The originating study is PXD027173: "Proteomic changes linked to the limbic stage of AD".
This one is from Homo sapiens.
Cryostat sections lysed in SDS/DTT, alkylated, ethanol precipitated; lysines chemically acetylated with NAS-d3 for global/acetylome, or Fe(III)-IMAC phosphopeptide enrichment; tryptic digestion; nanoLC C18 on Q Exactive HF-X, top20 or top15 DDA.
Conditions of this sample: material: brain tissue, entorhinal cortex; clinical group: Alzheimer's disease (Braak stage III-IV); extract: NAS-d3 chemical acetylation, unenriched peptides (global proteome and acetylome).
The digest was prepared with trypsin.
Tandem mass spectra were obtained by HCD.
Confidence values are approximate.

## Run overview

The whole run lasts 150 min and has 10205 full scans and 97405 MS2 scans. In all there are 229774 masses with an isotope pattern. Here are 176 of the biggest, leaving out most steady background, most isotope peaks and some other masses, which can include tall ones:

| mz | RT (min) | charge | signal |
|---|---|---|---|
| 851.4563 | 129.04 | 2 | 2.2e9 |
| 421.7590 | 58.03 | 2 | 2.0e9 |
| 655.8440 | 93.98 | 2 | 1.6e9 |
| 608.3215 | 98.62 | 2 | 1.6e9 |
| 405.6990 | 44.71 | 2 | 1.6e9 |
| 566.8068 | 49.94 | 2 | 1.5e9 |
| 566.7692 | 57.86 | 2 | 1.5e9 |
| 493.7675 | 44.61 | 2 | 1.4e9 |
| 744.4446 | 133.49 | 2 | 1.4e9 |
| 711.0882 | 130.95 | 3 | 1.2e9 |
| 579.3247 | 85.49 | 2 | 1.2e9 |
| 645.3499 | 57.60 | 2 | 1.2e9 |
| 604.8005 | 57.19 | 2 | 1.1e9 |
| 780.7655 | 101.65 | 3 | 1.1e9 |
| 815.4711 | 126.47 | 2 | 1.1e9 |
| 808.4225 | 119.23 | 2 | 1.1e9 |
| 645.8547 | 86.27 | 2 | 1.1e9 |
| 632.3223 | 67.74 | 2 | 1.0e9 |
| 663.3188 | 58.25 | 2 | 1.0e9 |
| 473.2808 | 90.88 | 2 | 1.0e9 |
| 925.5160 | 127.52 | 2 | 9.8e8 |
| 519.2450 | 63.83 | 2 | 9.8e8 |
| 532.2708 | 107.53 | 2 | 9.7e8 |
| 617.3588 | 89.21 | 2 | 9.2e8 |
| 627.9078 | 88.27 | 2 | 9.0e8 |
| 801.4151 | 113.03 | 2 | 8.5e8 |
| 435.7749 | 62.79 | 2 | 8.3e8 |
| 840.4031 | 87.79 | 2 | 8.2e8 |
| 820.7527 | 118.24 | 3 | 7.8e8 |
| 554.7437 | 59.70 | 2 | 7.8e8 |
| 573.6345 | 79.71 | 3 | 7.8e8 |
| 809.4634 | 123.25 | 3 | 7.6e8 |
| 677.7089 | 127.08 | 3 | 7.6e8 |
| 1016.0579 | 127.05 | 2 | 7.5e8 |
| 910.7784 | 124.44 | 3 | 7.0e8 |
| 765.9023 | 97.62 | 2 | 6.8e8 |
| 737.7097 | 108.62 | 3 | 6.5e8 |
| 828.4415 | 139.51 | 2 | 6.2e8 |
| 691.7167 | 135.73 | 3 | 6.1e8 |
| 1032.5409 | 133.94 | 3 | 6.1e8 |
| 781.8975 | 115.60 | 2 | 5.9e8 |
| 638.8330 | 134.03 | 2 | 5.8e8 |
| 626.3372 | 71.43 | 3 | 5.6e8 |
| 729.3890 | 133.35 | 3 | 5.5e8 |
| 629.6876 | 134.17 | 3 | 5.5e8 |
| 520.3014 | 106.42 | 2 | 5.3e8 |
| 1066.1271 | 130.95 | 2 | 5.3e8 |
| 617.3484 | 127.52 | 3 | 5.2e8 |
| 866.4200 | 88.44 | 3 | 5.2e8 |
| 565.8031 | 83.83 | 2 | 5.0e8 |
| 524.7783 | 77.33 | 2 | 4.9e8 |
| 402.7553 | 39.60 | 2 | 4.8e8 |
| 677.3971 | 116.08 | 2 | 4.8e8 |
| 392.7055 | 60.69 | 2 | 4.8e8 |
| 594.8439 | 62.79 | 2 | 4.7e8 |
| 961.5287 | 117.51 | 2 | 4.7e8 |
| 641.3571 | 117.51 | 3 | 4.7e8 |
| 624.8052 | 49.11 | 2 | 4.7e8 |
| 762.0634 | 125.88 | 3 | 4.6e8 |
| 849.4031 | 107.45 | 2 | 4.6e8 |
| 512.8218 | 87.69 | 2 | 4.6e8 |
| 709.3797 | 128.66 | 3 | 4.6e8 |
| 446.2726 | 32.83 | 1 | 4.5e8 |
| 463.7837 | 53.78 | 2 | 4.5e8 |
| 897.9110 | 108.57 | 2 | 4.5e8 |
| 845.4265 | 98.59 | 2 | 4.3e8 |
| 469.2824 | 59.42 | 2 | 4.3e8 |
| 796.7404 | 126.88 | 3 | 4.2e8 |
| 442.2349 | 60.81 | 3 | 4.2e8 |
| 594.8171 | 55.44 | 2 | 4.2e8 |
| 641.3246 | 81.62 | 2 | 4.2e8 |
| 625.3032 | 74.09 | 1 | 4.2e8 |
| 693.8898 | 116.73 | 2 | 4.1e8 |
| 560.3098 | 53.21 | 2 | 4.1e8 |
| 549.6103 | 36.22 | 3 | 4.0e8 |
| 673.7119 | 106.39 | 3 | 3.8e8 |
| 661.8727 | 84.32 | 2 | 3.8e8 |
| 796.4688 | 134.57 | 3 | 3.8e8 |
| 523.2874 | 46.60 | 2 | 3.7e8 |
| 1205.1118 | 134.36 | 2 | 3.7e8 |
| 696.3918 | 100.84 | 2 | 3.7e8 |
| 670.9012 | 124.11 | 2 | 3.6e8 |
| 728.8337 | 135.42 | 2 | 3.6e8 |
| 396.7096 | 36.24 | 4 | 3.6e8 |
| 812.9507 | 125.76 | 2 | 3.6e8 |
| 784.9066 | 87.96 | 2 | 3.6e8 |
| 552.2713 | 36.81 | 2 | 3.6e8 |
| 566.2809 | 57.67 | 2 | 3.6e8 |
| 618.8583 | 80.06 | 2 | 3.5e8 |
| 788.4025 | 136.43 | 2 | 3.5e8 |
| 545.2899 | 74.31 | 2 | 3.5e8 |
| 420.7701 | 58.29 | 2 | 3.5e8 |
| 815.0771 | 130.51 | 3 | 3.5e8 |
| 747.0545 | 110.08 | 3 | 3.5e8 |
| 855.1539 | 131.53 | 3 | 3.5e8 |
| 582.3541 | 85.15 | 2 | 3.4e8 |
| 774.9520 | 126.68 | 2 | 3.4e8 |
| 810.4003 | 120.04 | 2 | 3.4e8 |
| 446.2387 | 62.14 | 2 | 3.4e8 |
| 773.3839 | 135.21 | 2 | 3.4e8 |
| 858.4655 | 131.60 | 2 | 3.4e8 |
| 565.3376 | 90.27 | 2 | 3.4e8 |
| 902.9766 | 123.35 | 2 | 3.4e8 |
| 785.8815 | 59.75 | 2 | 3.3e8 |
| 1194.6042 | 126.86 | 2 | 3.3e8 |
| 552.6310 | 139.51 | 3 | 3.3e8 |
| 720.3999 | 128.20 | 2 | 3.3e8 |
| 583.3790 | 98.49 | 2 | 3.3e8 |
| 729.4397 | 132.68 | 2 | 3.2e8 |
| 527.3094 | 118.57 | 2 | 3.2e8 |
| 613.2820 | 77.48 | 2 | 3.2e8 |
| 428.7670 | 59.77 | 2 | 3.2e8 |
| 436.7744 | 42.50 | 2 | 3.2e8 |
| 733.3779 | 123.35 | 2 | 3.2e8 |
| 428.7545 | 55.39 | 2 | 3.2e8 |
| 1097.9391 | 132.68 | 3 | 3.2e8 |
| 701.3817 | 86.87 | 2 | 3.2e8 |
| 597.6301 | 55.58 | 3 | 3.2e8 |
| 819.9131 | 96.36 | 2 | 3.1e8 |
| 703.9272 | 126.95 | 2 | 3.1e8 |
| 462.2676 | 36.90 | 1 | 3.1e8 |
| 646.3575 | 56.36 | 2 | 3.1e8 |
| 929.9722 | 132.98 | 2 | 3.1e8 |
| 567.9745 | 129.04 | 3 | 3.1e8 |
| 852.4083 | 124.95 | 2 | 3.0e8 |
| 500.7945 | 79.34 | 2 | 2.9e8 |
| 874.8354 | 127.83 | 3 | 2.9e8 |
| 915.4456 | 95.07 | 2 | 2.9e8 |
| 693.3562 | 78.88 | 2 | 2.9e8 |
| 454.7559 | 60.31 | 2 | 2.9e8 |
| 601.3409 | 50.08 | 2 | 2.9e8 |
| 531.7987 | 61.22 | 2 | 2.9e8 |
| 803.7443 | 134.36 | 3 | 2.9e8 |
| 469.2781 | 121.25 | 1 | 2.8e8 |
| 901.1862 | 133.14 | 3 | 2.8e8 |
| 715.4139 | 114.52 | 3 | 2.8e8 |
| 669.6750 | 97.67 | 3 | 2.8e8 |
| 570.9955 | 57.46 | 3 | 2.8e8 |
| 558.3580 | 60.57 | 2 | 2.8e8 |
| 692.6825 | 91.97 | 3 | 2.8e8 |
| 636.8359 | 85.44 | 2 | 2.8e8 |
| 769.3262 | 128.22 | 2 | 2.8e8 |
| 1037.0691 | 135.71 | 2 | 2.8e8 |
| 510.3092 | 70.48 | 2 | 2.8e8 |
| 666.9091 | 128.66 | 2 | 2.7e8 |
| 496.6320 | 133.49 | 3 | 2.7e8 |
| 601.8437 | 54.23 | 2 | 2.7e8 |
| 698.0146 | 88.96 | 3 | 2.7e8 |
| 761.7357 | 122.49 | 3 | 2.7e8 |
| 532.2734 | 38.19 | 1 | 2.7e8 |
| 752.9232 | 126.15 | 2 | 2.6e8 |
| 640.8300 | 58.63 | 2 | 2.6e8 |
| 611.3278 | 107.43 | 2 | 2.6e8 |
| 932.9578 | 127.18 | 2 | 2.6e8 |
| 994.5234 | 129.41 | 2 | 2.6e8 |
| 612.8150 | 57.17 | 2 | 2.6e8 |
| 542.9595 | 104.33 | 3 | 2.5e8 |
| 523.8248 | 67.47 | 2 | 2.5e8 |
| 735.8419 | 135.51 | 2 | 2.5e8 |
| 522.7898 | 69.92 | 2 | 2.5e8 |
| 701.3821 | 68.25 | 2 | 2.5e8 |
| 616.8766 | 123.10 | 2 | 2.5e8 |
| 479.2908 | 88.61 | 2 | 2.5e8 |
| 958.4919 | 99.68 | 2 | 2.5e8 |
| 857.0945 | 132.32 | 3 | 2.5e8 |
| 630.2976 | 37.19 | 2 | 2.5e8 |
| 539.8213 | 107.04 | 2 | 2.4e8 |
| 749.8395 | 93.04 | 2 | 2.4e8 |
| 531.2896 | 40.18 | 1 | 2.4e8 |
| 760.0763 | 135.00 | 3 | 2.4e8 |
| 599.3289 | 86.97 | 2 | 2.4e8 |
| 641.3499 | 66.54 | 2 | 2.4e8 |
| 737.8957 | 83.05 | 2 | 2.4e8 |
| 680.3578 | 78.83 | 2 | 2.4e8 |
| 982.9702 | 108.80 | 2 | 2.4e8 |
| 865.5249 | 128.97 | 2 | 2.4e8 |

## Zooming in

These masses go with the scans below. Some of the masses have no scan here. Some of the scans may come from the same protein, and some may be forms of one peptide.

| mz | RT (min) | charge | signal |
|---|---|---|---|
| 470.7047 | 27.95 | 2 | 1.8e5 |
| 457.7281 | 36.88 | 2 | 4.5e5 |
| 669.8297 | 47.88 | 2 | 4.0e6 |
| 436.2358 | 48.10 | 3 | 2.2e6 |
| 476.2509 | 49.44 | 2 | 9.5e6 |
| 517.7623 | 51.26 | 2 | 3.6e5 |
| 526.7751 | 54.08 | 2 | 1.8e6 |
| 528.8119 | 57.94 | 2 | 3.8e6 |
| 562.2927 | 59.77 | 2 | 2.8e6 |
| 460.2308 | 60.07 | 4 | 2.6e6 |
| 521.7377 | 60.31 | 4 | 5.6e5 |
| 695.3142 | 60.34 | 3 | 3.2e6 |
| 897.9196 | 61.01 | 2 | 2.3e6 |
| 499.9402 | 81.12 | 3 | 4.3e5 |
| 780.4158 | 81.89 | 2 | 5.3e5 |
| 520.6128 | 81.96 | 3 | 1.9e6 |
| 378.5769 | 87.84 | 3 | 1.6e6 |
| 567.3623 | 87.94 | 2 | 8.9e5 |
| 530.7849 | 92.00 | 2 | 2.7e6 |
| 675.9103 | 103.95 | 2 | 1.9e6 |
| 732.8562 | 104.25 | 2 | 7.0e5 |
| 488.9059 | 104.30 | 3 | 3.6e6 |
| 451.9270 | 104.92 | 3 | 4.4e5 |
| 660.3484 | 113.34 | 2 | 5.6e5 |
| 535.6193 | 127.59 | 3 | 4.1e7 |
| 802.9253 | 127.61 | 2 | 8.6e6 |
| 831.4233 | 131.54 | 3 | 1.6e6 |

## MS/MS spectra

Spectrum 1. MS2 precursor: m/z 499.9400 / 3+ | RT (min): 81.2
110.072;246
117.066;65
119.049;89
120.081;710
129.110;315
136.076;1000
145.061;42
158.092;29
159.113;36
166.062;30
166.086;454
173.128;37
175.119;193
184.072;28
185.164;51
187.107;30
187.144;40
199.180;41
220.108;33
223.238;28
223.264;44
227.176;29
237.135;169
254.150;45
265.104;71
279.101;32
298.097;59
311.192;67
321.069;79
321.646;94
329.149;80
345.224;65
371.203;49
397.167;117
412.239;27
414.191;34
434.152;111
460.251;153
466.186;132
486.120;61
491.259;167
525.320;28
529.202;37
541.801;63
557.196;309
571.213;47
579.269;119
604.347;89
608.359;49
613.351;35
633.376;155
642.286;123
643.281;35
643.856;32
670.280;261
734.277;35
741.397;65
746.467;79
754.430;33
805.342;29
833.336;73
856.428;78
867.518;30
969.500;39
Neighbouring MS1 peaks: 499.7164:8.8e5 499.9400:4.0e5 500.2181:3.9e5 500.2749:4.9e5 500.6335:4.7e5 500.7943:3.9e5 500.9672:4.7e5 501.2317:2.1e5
Call: GSGTLLLDHISQTR
Assignment confidence: firm, 99%
Protein: Ankyrin repeat domain-containing protein 34A (ANKRD34A, Q69YU3)
Peak labels: 110.072 -> imm(H) | 117.066 -> a2 | 145.061 -> b2 | 158.092 -> y1-NH3 | 175.119 -> y1 | 184.072 -> b3-H2O | 371.203 -> y6²⁺ | 491.259 -> y4 | 541.801 -> y9²⁺ | 604.347 -> y5 | 741.397 -> y6 | 856.428 -> y7 | 969.500 -> y8

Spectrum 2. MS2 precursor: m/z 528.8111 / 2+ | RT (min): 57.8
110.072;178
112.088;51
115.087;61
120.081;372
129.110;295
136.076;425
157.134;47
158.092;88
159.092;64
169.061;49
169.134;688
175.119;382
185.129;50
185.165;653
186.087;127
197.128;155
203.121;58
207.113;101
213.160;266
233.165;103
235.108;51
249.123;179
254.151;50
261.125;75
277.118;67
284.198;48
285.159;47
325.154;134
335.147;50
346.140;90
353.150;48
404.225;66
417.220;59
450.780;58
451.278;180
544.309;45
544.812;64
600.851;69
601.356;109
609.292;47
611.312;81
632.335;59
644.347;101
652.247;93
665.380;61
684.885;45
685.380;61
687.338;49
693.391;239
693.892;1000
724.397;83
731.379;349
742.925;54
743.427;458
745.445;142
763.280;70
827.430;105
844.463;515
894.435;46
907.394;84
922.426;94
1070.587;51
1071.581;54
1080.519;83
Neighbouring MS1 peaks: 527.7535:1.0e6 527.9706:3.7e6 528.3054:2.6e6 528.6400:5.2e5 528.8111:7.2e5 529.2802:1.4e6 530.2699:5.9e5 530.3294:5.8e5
Call: VILSNIQNR
Assignment confidence: fair, 75%
Alternative assignments: none of these [speculative, 25%]
Protein: Tetratricopeptide repeat protein 7B (TTC7B, Q86TV6), if the peptide is right
Peak labels: 112.088 -> imm(R-NH3) | 158.092 -> y1-NH3 | 175.119 -> y1 | 185.165 -> a2 | 213.160 -> b2 | 417.220 -> y3 | 644.347 -> y5 | 731.379 -> y6 | 827.430 -> y7-NH3 | 844.463 -> y7

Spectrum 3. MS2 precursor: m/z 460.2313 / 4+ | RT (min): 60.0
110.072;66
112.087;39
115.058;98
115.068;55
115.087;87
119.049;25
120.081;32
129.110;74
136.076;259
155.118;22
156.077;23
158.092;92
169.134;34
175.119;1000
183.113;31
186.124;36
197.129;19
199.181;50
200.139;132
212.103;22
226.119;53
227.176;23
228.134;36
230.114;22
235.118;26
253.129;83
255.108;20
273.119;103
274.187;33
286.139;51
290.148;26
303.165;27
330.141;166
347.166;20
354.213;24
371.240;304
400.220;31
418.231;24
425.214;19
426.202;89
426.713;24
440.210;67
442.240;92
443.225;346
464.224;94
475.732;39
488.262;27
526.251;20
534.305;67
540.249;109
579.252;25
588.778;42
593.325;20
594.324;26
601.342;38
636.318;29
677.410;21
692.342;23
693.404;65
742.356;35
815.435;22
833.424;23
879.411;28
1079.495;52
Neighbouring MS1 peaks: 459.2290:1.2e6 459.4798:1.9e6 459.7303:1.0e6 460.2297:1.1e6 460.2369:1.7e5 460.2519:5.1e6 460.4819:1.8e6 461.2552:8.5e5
Call: MDERPIHAEPQYPVR
Assignment confidence: firm, 99%
Protein: Cadherin-2 (CDH2, P19022)
Peak labels: 110.072 -> imm(H) | 112.087 -> imm(R-NH3) | 136.076 -> imm(Y) | 158.092 -> y1-NH3 | 169.134 -> int. PV-CO | 175.119 -> y1 | 186.124 -> y3²⁺ | 197.129 -> int. PV | 226.119 -> int. PQ | 274.187 -> y2 | 354.213 -> y3-NH3 | 371.240 -> y3 | 426.202 -> int. AEPQ | 440.210 -> b7²⁺ | 475.732 -> b8²⁺ | 534.305 -> y4 | 540.249 -> b9²⁺ | 588.778 -> b10²⁺ | 742.356 -> b6 | 879.411 -> b7 | 1079.495 -> b9

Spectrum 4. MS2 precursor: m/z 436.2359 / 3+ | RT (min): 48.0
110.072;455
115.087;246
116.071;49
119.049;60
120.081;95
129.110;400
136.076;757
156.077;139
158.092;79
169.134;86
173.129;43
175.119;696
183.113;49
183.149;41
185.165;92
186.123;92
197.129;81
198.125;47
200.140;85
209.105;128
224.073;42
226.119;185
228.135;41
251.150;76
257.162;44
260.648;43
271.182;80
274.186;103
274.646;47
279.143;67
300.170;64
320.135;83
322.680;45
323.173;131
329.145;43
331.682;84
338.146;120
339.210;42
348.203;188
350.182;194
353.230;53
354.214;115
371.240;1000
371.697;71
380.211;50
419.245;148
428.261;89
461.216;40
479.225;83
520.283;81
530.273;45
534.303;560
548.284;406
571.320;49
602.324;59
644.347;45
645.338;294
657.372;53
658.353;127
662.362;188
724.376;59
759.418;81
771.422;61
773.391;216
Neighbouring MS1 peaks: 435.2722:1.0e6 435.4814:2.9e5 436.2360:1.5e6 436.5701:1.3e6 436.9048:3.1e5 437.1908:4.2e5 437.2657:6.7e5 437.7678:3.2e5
Relative to scan 3, the neutral mass is about 531.21 Da lighter. The peaks in common include that scan's y1, y2, y3, y3²⁺ and y4. Shifted by that mass, divided by the ion's charge: that scan's b7 to 348.203 (b3 here), b9 to 548.284 (b5 here), b9²⁺ to 274.646 (b5²⁺ here), b10²⁺ to 323.173 (b6²⁺ here).
Call: PIHAEPQYPVR
Assignment confidence: firm, 99%
Protein: Cadherin-2 (CDH2, P19022)
Peak labels: 110.072 -> imm(H) | 136.076 -> imm(Y) | 158.092 -> y1-NH3 | 169.134 -> int. PV-CO | 175.119 -> y1 | 183.149 -> a2 | 186.123 -> y3²⁺ | 197.129 -> int. PV | 198.125 -> int. PQ-CO | 209.105 -> int. HA | 226.119 -> int. PQ | 251.150 -> int. IH | 257.162 -> y2-NH3 | 274.186 -> y2 | 274.646 -> b5²⁺ | 320.135 -> int. HAE-H2O | 323.173 -> b6²⁺ | 331.682 -> y5²⁺ | 338.146 -> int. HAE | 348.203 -> b3 | 353.230 -> y3-H2O | 354.214 -> y3-NH3 | 371.240 -> y3 | 371.697 -> y6-NH3²⁺ | 380.211 -> y6²⁺ | 419.245 -> b4 | 530.273 -> b5-H2O | 534.303 -> y4 | 548.284 -> b5 | 645.338 -> b6 | 662.362 -> y5 | 759.418 -> y6 | 773.391 -> b7

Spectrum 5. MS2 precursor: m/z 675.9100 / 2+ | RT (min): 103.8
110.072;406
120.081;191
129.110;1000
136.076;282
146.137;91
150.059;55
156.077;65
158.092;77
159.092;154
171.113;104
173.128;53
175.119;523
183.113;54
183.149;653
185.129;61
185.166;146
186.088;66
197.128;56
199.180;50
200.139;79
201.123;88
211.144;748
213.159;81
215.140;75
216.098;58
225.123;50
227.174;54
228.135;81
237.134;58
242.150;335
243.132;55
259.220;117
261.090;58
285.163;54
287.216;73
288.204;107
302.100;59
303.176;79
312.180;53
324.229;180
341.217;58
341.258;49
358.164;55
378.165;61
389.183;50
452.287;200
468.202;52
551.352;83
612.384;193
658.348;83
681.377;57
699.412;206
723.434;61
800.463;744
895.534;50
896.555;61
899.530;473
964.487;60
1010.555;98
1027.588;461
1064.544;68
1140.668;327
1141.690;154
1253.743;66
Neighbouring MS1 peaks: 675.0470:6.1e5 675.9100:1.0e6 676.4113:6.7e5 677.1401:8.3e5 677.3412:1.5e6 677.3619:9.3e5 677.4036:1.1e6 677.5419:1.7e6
Call: PLLQVTSPVLQR
Assignment confidence: firm, 99%
Protein: Receptor-type tyrosine-protein phosphatase-like N (PTPRN, Q16849)
Peak labels: 158.092 -> y1-NH3 | 173.128 -> int. VT-CO | 175.119 -> y1 | 183.113 -> int. VT-H2O | 183.149 -> a2 | 185.166 -> int. VL-CO | 197.128 -> int. PV | 199.180 -> int. LL-CO | 200.139 -> int. QV-CO | 201.123 -> int. VT | 211.144 -> b2 | 213.159 -> int. VL | 227.174 -> int. LL | 228.135 -> int. QV | 242.150 -> int. LQ | 303.176 -> y2 | 324.229 -> b3 | 341.217 -> int. LQV | 452.287 -> b4 | 551.352 -> b5 | 612.384 -> y5 | 699.412 -> y6 | 800.463 -> y7 | 899.530 -> y8 | 1010.555 -> y9-NH3 | 1027.588 -> y9 | 1140.668 -> y10 | 1253.743 -> y11

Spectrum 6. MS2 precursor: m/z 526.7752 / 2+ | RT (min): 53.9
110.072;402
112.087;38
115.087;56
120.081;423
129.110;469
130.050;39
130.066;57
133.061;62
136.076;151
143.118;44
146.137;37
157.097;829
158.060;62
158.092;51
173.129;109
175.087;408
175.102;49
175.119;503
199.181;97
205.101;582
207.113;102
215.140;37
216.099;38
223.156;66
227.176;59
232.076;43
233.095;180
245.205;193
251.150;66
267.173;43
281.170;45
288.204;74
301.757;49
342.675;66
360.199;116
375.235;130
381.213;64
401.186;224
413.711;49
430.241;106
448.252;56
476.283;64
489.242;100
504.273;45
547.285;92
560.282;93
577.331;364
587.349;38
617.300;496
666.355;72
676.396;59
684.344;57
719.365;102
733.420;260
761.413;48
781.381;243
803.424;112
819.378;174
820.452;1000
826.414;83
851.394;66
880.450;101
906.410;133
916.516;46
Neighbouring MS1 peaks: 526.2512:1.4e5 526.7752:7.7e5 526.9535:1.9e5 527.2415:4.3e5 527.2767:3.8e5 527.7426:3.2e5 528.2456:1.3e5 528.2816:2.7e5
Call: TMSGVTTSLR
Assignment confidence: firm, 99%
Protein: Tubulin beta-3 chain (TUBB3, Q13509) (or a close relative)
Peak labels: 112.087 -> imm(R-NH3) | 158.092 -> y1-NH3 | 175.119 -> y1 | 205.101 -> a2 | 233.095 -> b2 | 288.204 -> y2 | 375.235 -> y3 | 476.283 -> y4 | 577.331 -> y5 | 676.396 -> y6 | 733.420 -> y7 | 803.424 -> y8-NH3 | 820.452 -> y8

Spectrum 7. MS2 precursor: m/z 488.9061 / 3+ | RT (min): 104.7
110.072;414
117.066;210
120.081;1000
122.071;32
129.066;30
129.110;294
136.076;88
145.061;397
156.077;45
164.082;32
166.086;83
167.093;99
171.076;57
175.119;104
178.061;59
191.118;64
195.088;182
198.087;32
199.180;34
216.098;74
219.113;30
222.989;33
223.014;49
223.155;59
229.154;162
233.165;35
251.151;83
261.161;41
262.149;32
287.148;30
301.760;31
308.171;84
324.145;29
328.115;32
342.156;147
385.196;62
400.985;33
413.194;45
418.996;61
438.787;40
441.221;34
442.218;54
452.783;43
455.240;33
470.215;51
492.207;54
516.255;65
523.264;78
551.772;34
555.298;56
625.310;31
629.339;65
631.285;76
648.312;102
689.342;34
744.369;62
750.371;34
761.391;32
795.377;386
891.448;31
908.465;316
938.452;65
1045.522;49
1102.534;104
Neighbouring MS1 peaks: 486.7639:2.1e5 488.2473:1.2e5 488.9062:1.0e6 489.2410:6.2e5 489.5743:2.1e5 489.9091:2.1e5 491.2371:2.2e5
Call: SGAFGHLFRPDNF
Assignment confidence: firm, 99%
Protein: Tubulin beta-3 chain (TUBB3, Q13509)
Peak labels: 110.072 -> imm(H) | 117.066 -> a2 | 120.081 -> imm(F) | 129.066 -> int. GA | 145.061 -> b2 | 166.086 -> y1 | 167.093 -> int. GH-CO | 191.118 -> int. AF-CO | 195.088 -> int. GH | 198.087 -> b3-H2O | 216.098 -> b3 | 219.113 -> int. AF | 223.155 -> int. HL-CO | 233.165 -> int. LF-CO | 251.151 -> int. HL | 261.161 -> int. LF | 308.171 -> int. GHL | 342.156 -> int. FGH | 413.194 -> int. AFGH | 455.240 -> int. FGHL | 492.207 -> y4 | 516.255 -> int. FRPD | 523.264 -> y8²⁺ | 551.772 -> y9²⁺ | 625.310 -> y10²⁺ | 631.285 -> y5-NH3 | 648.312 -> y5 | 689.342 -> y12²⁺ | 795.377 -> y6 | 908.465 -> y7 | 1045.522 -> y8 | 1102.534 -> y9

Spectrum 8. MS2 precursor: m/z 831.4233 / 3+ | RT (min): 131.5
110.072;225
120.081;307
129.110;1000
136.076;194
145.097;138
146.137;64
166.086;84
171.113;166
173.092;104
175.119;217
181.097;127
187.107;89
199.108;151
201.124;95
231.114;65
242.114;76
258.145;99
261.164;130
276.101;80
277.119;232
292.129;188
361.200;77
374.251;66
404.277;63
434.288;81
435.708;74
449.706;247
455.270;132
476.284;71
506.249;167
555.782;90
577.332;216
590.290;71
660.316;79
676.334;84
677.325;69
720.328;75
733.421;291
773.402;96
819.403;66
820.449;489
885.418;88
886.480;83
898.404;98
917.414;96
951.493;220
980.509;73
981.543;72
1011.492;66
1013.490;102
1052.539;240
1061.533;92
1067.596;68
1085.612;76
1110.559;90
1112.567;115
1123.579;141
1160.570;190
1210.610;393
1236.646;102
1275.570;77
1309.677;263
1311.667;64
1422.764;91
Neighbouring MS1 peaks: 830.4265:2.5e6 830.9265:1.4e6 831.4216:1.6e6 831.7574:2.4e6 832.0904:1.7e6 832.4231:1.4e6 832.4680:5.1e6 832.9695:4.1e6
Relative to scan 6, this peptide measures about 1439.71 Da heavier. Recurring here: that scan's y1, y4, y5, y7 and y8.
Call: ATPTYGDLNHLVSATMSGVTTSLR
Assignment confidence: firm, 99%
Protein: Tubulin beta-3 chain (TUBB3, Q13509)
Peak labels: 110.072 -> imm(H) | 136.076 -> imm(Y) | 145.097 -> a2 | 173.092 -> b2 | 175.119 -> y1 | 258.145 -> int. VSA | 276.101 -> int. MSG | 476.284 -> y4 | 577.332 -> y5 | 676.334 -> b13-H2O²⁺ | 733.421 -> y7 | 820.449 -> y8 | 951.493 -> y9 | 1052.539 -> y10 | 1061.533 -> y20²⁺ | 1123.579 -> y11 | 1210.610 -> y12 | 1309.677 -> y13 | 1422.764 -> y14

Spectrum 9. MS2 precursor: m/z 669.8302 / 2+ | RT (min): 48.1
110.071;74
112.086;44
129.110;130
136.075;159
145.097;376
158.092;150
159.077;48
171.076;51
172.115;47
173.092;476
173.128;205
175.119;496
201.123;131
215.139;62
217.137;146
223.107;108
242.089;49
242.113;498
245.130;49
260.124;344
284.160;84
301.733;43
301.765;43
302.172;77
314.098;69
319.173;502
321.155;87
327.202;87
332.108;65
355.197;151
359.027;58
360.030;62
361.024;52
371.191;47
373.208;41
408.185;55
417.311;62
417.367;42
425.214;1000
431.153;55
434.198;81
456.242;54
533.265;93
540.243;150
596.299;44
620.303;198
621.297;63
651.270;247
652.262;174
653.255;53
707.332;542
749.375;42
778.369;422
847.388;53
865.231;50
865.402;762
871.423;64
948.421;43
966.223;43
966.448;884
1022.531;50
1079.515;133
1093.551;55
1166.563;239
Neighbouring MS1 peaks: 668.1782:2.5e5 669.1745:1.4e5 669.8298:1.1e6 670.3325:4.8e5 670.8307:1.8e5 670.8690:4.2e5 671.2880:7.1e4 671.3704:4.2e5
Call: TASLTSASSVDGSR
Assignment confidence: firm, 99%
Protein: Protein NDRG4 (NDRG4, Q9ULP0)
Peak labels: 112.086 -> imm(R-NH3) | 145.097 -> a2 | 158.092 -> y1-NH3 | 159.077 -> int. AS | 173.092 -> b2 | 173.128 -> int. SL-CO | 175.119 -> y1 | 201.123 -> int. SL | 215.139 -> int. LT | 242.113 -> b3-H2O | 260.124 -> b3 | 284.160 -> int. SLT-H2O | 302.172 -> int. SLT | 319.173 -> y3 | 355.197 -> b4-H2O | 373.208 -> b4 | 434.198 -> y4 | 456.242 -> b5-H2O | 533.265 -> y5 | 620.303 -> y6 | 707.332 -> y7 | 778.369 -> y8 | 847.388 -> y9-H2O | 865.402 -> y9 | 966.448 -> y10 | 1166.563 -> y12

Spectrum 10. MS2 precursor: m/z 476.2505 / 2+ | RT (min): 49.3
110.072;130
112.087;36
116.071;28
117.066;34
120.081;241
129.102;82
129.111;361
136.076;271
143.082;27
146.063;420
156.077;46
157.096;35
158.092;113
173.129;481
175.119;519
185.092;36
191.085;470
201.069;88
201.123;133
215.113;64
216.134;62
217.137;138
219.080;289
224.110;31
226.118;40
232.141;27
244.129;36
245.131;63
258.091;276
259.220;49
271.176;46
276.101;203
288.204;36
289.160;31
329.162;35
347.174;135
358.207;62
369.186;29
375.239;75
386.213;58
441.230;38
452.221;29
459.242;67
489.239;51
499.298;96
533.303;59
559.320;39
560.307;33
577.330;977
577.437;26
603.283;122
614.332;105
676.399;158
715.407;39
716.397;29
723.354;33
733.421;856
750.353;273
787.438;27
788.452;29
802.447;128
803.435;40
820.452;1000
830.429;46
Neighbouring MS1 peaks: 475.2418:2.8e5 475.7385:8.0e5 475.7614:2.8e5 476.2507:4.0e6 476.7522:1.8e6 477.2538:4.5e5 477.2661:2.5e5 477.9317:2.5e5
Compared with scan 6, the neutral mass is about 101.05 Da lighter. The peaks in common include that scan's y1, y2, y3, y5, y6, y7 and y8.
Call: MSGVTTSLR
Assignment confidence: firm, 99%
Protein: Tubulin beta-3 chain (TUBB3, Q13509) (or a close relative)
Peak labels: 112.087 -> imm(R-NH3) | 129.102 -> int. GV-CO | 157.096 -> int. GV | 158.092 -> y1-NH3 | 173.129 -> int. VT-CO | 175.119 -> y1 | 191.085 -> a2 | 201.069 -> b2-H2O | 201.123 -> int. VT | 219.080 -> b2 | 226.118 -> int. SGV-H2O | 244.129 -> int. SGV | 258.091 -> b3-H2O | 271.176 -> y2-NH3 | 276.101 -> b3 | 288.204 -> y2 | 358.207 -> y3-NH3 | 375.239 -> y3 | 559.320 -> y5-H2O | 560.307 -> y5-NH3 | 577.330 -> y5 | 676.399 -> y6 | 715.407 -> y7-H2O | 716.397 -> y7-NH3 | 733.421 -> y7 | 802.447 -> y8-H2O | 820.452 -> y8

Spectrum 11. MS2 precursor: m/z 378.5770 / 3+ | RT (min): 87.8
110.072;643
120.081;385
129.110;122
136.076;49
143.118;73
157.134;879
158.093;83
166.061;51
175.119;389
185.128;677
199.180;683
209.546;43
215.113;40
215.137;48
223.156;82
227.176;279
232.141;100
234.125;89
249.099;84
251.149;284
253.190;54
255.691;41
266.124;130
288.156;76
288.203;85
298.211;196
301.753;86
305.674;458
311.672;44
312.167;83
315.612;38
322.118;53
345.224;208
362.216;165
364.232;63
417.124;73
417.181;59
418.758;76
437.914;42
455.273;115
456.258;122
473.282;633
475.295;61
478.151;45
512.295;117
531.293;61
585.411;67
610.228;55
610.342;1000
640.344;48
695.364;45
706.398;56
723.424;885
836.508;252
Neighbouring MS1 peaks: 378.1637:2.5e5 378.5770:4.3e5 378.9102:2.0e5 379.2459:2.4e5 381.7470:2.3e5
Call: LALILHQLGR
Assignment confidence: firm, 99%
Protein: Tetratricopeptide repeat protein 7B (TTC7B, Q86TV6)
Peak labels: 110.072 -> imm(H) | 157.134 -> a2 | 158.093 -> y1-NH3 | 175.119 -> y1 | 185.128 -> b2 | 199.180 -> int. LI-CO | 215.113 -> y2-NH3 | 223.156 -> int. LH-CO | 227.176 -> int. LI | 232.141 -> y2 | 251.149 -> int. LH | 266.124 -> int. HQ | 298.211 -> b3 | 305.674 -> y5²⁺ | 345.224 -> y3 | 362.216 -> y6²⁺ | 364.232 -> int. ILH | 418.758 -> y7²⁺ | 455.273 -> y4-H2O | 456.258 -> y4-NH3 | 473.282 -> y4 | 475.295 -> y8²⁺ | 610.342 -> y5 | 706.398 -> y6-NH3 | 723.424 -> y6 | 836.508 -> y7

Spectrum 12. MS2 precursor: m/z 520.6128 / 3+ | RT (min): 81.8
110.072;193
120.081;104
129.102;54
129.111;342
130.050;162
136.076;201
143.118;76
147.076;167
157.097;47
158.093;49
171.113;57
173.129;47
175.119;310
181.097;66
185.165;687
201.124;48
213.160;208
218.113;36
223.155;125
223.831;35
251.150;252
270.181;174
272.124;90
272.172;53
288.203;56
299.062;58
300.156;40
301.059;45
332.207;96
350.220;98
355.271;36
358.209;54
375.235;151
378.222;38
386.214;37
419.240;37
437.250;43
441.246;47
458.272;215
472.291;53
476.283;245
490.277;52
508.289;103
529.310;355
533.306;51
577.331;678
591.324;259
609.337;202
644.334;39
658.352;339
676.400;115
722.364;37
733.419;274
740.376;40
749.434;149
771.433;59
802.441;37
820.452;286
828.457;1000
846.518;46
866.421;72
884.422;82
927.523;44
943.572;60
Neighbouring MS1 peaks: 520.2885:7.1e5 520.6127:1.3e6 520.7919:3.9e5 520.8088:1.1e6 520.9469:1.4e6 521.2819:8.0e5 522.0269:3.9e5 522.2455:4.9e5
Relative to scan 6, this peptide measures about 507.28 Da heavier. The peaks in common include scan 6's y1, y2, y3, y4, y5, y6, y7 and y8. Moved by the same mass: scan 6's b2 to 740.376 (b7 here).
Call: HLVSATMSGVTTSLR
Assignment confidence: firm, 99%
Protein: Tubulin beta-3 chain (TUBB3, Q13509) (or a close relative)
Peak labels: 110.072 -> imm(H) | 129.102 -> int. GV-CO | 157.097 -> int. GV | 158.093 -> y1-NH3 | 173.129 -> int. VT-CO | 175.119 -> y1 | 185.165 -> int. LV-CO | 201.124 -> int. VT | 213.160 -> int. LV | 223.155 -> a2 | 251.150 -> b2 | 288.203 -> y2 | 332.207 -> b3-H2O | 350.220 -> b3 | 358.209 -> y3-NH3 | 375.235 -> y3 | 419.240 -> b4-H2O | 437.250 -> b4 | 458.272 -> y4-H2O | 476.283 -> y4 | 490.277 -> b5-H2O | 508.289 -> b5 | 577.331 -> y5 | 591.324 -> b6-H2O | 609.337 -> b6 | 676.400 -> y6 | 722.364 -> b7-H2O | 733.419 -> y7 | 740.376 -> b7 | 802.441 -> y8-H2O | 820.452 -> y8 | 866.421 -> b9-H2O | 884.422 -> b9

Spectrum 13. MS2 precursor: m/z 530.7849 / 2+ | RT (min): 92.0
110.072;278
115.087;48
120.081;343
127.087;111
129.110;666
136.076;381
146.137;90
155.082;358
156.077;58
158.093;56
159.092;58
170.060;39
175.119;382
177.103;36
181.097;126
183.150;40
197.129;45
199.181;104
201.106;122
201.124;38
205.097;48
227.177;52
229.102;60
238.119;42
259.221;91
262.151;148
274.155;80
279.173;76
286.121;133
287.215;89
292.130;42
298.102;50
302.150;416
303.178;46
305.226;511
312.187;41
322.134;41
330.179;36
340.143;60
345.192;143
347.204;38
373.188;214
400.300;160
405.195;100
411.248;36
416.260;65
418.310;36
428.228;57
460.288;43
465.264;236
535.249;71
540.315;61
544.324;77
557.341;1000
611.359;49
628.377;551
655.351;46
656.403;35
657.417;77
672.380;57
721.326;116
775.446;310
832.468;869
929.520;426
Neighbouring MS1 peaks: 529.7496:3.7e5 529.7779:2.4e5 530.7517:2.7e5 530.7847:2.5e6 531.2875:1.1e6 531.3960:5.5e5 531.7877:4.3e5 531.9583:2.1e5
Call: MPGFAPLTAR
Assignment confidence: firm, 99%
Protein: Tubulin beta-3 chain (TUBB3, Q13509)
Peak labels: 120.081 -> imm(F) | 127.087 -> int. PG-CO | 155.082 -> int. PG | 158.093 -> y1-NH3 | 175.119 -> y1 | 177.103 -> int. GF-CO | 201.106 -> a2 | 205.097 -> int. GF | 229.102 -> b2 | 279.173 -> y5²⁺ | 286.121 -> b3 | 302.150 -> int. PGF | 330.179 -> y3-NH3 | 347.204 -> y3 | 373.188 -> int. PGFA | 460.288 -> y4 | 465.264 -> y9²⁺ | 540.315 -> y5-NH3 | 557.341 -> y5 | 628.377 -> y6 | 775.446 -> y7 | 832.468 -> y8 | 929.520 -> y9

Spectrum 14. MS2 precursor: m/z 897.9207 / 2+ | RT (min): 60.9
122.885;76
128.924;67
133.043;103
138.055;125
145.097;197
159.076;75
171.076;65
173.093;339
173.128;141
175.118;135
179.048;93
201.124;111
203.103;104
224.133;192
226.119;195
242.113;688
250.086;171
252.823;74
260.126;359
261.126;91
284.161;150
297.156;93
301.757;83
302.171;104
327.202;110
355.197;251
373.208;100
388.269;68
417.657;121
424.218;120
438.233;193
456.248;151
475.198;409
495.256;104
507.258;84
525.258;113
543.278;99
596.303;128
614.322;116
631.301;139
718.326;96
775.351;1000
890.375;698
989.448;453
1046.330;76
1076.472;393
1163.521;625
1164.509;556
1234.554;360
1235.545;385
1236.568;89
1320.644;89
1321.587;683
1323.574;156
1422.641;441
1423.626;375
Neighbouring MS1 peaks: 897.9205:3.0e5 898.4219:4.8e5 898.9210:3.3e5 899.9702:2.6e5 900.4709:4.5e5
Compared with scan 9, the neutral mass is about 456.18 Da heavier. The peaks in common include that scan's b2, b3 and b4. Moved by the same mass: scan 9's y1 to 631.301 (y5 here), y3 to 775.351 (y7 here), y4 to 890.375 (y8 here), y5 to 989.448 (y9 here), y6 to 1076.472 (y10 here).
Call: TASLTSASSVDGSRPQAC(+57.02)
Assignment confidence: firm, 99%
Protein: Protein NDRG4 (NDRG4, Q9ULP0)
Peak labels: 133.043 -> imm(C(cam)) | 145.097 -> a2 | 159.076 -> int. AS | 173.093 -> b2 | 173.128 -> int. SL-CO | 179.048 -> y1 | 201.124 -> int. SL | 226.119 -> int. PQ | 242.113 -> b3-H2O | 250.086 -> y2 | 260.126 -> b3 | 284.161 -> int. SLT-H2O | 297.156 -> int. PQA | 302.171 -> int. SLT | 355.197 -> b4-H2O | 373.208 -> b4 | 456.248 -> b5-H2O | 475.198 -> y4 | 543.278 -> b6-H2O | 614.322 -> b7-H2O | 631.301 -> y5 | 718.326 -> y6 | 775.351 -> y7 | 890.375 -> y8 | 989.448 -> y9 | 1076.472 -> y10 | 1163.521 -> y11 | 1234.554 -> y12 | 1320.644 -> b14 | 1321.587 -> y13 | 1422.641 -> y14

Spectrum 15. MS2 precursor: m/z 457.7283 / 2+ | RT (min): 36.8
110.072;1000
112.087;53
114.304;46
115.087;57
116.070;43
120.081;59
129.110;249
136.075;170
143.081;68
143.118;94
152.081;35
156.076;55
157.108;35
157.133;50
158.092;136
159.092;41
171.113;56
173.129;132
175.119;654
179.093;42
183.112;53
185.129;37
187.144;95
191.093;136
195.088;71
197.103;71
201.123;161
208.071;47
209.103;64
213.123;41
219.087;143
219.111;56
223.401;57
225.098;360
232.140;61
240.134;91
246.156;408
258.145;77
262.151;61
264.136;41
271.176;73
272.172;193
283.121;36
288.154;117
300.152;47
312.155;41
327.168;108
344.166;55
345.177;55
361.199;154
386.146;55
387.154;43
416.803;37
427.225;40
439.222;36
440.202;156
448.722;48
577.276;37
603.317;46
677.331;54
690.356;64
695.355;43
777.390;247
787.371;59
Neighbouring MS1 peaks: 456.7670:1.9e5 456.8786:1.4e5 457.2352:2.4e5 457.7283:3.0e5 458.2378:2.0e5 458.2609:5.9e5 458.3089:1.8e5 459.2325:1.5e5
Call: HSISEWR
Assignment confidence: firm, 99%
Protein: Membrane-associated phosphatidylinositol transfer protein 2 (PITPNM2, Q9BZ72)
Peak labels: 110.072 -> imm(H) | 112.087 -> imm(R-NH3) | 157.108 -> y1-H2O | 158.092 -> y1-NH3 | 159.092 -> imm(W) | 173.129 -> int. SI-CO | 175.119 -> y1 | 183.112 -> int. SI-H2O | 197.103 -> a2 | 201.123 -> int. SI | 225.098 -> b2 | 288.154 -> int. SIS | 361.199 -> y2 | 448.722 -> precursor-H2O²⁺ | 577.276 -> y4 | 690.356 -> y5 | 777.390 -> y6

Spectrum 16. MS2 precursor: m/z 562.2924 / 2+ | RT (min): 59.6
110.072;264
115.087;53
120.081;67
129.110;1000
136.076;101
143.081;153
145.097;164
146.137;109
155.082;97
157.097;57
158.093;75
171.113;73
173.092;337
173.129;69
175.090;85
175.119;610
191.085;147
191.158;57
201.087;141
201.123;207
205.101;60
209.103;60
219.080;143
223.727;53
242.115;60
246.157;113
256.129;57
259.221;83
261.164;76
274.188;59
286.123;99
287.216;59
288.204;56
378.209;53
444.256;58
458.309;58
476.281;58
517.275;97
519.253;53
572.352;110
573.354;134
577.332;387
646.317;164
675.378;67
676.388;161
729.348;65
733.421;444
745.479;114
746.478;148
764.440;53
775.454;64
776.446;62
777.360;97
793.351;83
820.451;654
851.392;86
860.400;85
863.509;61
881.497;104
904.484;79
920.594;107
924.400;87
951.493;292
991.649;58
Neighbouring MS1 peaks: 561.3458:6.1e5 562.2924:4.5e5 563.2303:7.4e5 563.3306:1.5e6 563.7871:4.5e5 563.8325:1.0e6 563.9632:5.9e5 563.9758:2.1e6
Compared with scan 6, this peptide measures about 71.03 Da heavier. The peaks in common include scan 6's y1, y2, y4, y5, y7 and y8.
Call: ATMSGVTTSLR
Assignment confidence: firm, 99%
Protein: Tubulin beta-3 chain (TUBB3, Q13509) (or a close relative)
Peak labels: 145.097 -> a2 | 155.082 -> b2-H2O | 158.093 -> y1-NH3 | 173.092 -> b2 | 175.119 -> y1 | 286.123 -> b3-H2O | 288.204 -> y2 | 476.281 -> y4 | 577.332 -> y5 | 733.421 -> y7 | 820.451 -> y8 | 951.493 -> y9

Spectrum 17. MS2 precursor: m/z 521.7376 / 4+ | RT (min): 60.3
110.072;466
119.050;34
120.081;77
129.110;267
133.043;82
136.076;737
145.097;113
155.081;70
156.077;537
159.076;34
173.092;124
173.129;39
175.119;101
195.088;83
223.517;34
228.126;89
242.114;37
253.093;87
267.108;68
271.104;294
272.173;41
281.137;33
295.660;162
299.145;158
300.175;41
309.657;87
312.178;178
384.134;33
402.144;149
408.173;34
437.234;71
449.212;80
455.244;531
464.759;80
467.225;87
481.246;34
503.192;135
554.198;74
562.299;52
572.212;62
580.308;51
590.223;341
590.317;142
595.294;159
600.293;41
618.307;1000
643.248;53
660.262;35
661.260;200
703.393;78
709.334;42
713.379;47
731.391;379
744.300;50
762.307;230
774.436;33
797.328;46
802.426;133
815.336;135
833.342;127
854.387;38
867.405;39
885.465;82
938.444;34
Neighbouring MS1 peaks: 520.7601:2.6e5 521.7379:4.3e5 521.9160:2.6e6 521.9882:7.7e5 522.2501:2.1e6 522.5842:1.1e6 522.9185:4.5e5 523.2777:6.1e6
Call: HEVTIC(+57.02)NYEASANPADHR
Assignment confidence: firm, 99%
Protein: PITH domain-containing protein 1 (PITHD1, Q9GZP4)
Peak labels: 110.072 -> imm(H) | 133.043 -> imm(C(cam)) | 136.076 -> imm(Y) | 175.119 -> y1 | 267.108 -> b2 | 312.178 -> y2 | 449.212 -> b4-H2O | 467.225 -> b4 | 562.299 -> b5-H2O | 580.308 -> b5 | 595.294 -> y5 | 709.334 -> y6 | 744.300 -> y13-NH3²⁺ | 854.387 -> b7 | 867.405 -> y8 | 938.444 -> y9

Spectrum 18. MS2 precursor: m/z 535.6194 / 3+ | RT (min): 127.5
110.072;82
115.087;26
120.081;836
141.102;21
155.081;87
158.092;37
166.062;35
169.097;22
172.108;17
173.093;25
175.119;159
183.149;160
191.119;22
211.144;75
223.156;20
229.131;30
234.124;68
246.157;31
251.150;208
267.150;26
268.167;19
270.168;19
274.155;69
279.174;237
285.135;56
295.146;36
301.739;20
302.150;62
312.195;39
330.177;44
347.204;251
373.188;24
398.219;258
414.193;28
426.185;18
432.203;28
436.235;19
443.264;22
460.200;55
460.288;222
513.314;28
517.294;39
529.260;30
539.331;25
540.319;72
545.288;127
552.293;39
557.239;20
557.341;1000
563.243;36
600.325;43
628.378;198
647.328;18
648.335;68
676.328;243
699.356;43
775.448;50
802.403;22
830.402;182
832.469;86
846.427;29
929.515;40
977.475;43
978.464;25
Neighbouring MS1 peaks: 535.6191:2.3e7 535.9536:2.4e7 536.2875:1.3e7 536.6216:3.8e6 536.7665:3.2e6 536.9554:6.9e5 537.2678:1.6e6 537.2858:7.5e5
Relative to scan 13, this peptide measures about 544.28 Da heavier. Recurring here: that scan's y3, y4, y5, y5²⁺, y6, y7, y8 and y9. Shifted by that mass: that scan's b3 to 830.402 (b7 here).
Call: LHFFMPGFAPLTAR
Assignment confidence: firm, 99%
Protein: Tubulin beta-3 chain (TUBB3, Q13509)
Peak labels: 110.072 -> imm(H) | 120.081 -> imm(F) | 141.102 -> int. AP-CO | 155.081 -> int. PG | 158.092 -> y1-NH3 | 169.097 -> int. AP | 173.093 -> int. TA | 175.119 -> y1 | 183.149 -> int. PL-CO | 211.144 -> int. PL | 223.156 -> a2 | 229.131 -> y2-NH3 | 246.157 -> y2 | 251.150 -> b2 | 267.150 -> int. FF-CO | 270.168 -> y5-H2O²⁺ | 279.174 -> y5²⁺ | 285.135 -> int. HF | 295.146 -> int. FF | 302.150 -> int. PGF | 330.177 -> y3-NH3 | 347.204 -> y3 | 373.188 -> int. PGFA | 398.219 -> b3 | 426.185 -> int. FFM | 432.203 -> int. HFF | 443.264 -> y4-NH3 | 460.288 -> y4 | 517.294 -> a4 | 539.331 -> y5-H2O | 540.319 -> y5-NH3 | 545.288 -> b4 | 557.341 -> y5 | 563.243 -> int. HFFM | 628.378 -> y6 | 648.335 -> a5 | 676.328 -> b5 | 775.448 -> y7 | 802.403 -> a7 | 830.402 -> b7 | 832.469 -> y8 | 929.515 -> y9 | 977.475 -> b8

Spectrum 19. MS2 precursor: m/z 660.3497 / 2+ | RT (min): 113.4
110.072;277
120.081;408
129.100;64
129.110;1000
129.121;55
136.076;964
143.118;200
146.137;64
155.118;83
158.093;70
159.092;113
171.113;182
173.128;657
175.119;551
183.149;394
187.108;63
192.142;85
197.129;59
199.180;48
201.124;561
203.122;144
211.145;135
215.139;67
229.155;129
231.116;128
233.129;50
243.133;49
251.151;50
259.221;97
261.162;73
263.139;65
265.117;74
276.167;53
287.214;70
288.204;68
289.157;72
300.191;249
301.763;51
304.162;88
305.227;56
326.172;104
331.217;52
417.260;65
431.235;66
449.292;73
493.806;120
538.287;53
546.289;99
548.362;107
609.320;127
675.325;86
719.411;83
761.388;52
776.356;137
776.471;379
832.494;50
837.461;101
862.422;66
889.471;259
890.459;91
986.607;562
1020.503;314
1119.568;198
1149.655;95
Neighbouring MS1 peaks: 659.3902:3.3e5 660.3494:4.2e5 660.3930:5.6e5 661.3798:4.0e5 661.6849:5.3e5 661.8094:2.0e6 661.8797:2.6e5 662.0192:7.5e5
Call: SIVMLTELEER
Assignment confidence: firm, 99%
Protein: Receptor-type tyrosine-protein phosphatase alpha (PTPRA, P18433)
Peak labels: 158.093 -> y1-NH3 | 173.128 -> a2 | 175.119 -> y1 | 201.124 -> b2 | 300.191 -> b3 | 304.162 -> y2 | 431.235 -> b4 | 546.289 -> y4 | 675.325 -> y5 | 889.471 -> y7 | 1020.503 -> y8 | 1119.568 -> y9

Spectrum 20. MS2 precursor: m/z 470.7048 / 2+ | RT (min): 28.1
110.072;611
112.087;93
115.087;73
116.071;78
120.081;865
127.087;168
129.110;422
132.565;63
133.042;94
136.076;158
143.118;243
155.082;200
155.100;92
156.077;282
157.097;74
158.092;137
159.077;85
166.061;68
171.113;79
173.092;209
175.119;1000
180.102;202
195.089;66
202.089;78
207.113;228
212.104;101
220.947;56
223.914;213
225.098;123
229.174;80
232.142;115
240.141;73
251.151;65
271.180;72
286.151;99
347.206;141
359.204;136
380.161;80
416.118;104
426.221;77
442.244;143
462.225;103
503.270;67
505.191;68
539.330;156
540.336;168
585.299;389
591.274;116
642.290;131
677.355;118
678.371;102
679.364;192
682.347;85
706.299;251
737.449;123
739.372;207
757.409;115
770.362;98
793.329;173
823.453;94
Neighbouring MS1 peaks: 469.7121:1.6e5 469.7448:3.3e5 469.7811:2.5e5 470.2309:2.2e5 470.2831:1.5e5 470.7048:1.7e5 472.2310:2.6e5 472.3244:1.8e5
Call: FSDEDATR
Assignment confidence: firm, 99%
Protein: Isoform 1 of Serine/threonine-protein kinase DCLK1 (DCLK1, O15075-2) (or a close relative)
Peak labels: 112.087 -> imm(R-NH3) | 120.081 -> imm(F) | 158.092 -> y1-NH3 | 175.119 -> y1 | 207.113 -> a2 | 347.206 -> y3 | 462.225 -> y4 | 591.274 -> y5 | 706.299 -> y6 | 793.329 -> y7

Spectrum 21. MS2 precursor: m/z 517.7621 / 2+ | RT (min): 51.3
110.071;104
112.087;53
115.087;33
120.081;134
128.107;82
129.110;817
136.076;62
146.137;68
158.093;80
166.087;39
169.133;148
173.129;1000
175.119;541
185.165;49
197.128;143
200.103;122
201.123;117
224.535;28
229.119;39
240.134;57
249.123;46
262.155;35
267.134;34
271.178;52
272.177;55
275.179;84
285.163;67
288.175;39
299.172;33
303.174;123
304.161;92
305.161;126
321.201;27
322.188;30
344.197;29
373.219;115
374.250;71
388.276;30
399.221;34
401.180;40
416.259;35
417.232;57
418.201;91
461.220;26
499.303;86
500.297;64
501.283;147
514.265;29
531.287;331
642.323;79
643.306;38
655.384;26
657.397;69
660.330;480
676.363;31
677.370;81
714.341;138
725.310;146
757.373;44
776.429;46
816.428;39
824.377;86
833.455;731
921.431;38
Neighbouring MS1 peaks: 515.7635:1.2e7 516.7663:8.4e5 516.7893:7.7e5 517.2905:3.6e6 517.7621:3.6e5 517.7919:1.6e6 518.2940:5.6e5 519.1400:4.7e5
Call: IPVYEEER
Assignment confidence: fair, 80%
Alternative assignments: none of these [speculative, 20%]
Protein: Metal transporter CNNM3 (CNNM3, Q8NE01), if the peptide is right
Peak labels: 112.087 -> imm(R-NH3) | 136.076 -> imm(Y) | 158.093 -> y1-NH3 | 175.119 -> y1 | 304.161 -> y2 | 461.220 -> y7²⁺ | 725.310 -> y5 | 824.377 -> y6 | 921.431 -> y7

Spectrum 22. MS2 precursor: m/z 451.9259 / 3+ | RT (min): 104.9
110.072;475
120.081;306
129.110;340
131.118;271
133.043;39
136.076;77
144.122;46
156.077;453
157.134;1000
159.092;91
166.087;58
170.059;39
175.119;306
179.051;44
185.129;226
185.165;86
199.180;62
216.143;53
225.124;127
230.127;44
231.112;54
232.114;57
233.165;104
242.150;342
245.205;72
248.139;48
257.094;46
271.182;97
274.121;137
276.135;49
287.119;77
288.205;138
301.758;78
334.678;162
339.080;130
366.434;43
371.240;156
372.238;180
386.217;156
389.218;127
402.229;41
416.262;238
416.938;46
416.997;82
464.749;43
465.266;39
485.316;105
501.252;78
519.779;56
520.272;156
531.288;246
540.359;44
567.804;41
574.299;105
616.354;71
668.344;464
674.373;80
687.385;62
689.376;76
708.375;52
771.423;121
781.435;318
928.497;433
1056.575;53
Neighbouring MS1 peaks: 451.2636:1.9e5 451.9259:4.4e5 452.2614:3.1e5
Call: AIIQFLHDQLR
Assignment confidence: firm, 99%
Protein: Small glutamine-rich tetratricopeptide repeat-containing protein alpha (SGTA, O43765)
Peak labels: 110.072 -> imm(H) | 120.081 -> imm(F) | 157.134 -> a2 | 175.119 -> y1 | 185.129 -> b2 | 242.150 -> int. IQ | 248.139 -> int. QF-CO | 276.135 -> int. QF | 288.205 -> y2 | 334.678 -> y5²⁺ | 389.218 -> int. IQF | 416.262 -> y3 | 464.749 -> y7²⁺ | 519.779 -> y8-H2O²⁺ | 520.272 -> y8-NH3²⁺ | 531.288 -> y4 | 668.344 -> y5 | 781.435 -> y6 | 928.497 -> y7 | 1056.575 -> y8

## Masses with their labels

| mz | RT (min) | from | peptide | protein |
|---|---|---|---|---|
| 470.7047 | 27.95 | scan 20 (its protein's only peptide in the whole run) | FSDEDATR | DCLK1 (or a close relative) (rests on one peptide) |
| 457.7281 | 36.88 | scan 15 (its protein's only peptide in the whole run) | HSISEWR | PITPNM2 (rests on one peptide) |
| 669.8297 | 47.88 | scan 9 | TASLTSASSVDGSR | NDRG4 |
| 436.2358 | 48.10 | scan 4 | PIHAEPQYPVR | CDH2 |
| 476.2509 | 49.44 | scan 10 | MSGVTTSLR | TUBB3 (or a close relative) |
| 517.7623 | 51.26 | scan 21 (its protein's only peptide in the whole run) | IPVYEEER (uncertain) | CNNM3, if the peptide is right (rests on one peptide) |
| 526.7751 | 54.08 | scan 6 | TMSGVTTSLR | TUBB3 (or a close relative) |
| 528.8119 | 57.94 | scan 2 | VILSNIQNR (uncertain) | TTC7B, if the peptide is right |
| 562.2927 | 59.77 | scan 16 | ATMSGVTTSLR | TUBB3 (or a close relative) |
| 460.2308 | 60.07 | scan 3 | MDERPIHAEPQYPVR | CDH2 |
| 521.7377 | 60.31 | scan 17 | HEVTIC(+57.02)NYEASANPADHR | PITHD1 |
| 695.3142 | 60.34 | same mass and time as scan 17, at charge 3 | HEVTIC(+57.02)NYEASANPADHR | PITHD1 |
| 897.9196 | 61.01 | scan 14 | TASLTSASSVDGSRPQAC(+57.02) | NDRG4 |
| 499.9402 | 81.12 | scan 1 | GSGTLLLDHISQTR | ANKRD34A |
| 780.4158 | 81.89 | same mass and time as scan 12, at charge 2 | HLVSATMSGVTTSLR | TUBB3 (or a close relative) |
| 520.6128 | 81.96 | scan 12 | HLVSATMSGVTTSLR | TUBB3 (or a close relative) |
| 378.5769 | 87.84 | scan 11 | LALILHQLGR | TTC7B |
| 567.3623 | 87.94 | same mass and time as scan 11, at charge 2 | LALILHQLGR | TTC7B |
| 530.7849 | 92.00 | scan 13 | MPGFAPLTAR | TUBB3 |
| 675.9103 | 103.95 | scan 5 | PLLQVTSPVLQR | PTPRN |
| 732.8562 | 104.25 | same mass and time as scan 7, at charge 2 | SGAFGHLFRPDNF | TUBB3 |
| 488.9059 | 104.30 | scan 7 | SGAFGHLFRPDNF | TUBB3 |
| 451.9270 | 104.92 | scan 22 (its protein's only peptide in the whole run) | AIIQFLHDQLR | SGTA (rests on one peptide) |
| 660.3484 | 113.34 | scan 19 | SIVMLTELEER | PTPRA |
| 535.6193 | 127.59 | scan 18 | LHFFMPGFAPLTAR | TUBB3 |
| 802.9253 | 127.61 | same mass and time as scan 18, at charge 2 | LHFFMPGFAPLTAR | TUBB3 |
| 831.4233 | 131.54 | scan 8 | ATPTYGDLNHLVSATMSGVTTSLR | TUBB3 |

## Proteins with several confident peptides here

- Scans 3 and 4: 2 peptides of Cadherin-2 (CDH2, P19022). These scans cover residues 809-823 of its 906 residues.
- Scans 6, 7, 8, 10, 12, 13, 16 and 18: 8 peptides of Tubulin beta-3 chain (TUBB3, Q13509). These scans cover residues 78-90, 218-241 and 263-276 of its 450 residues. 4 of the peptides could also come from a close relative.
- Scans 9 and 14: 2 peptides of Protein NDRG4 (NDRG4, Q9ULP0). These scans cover residues 315-332 of its 352 residues.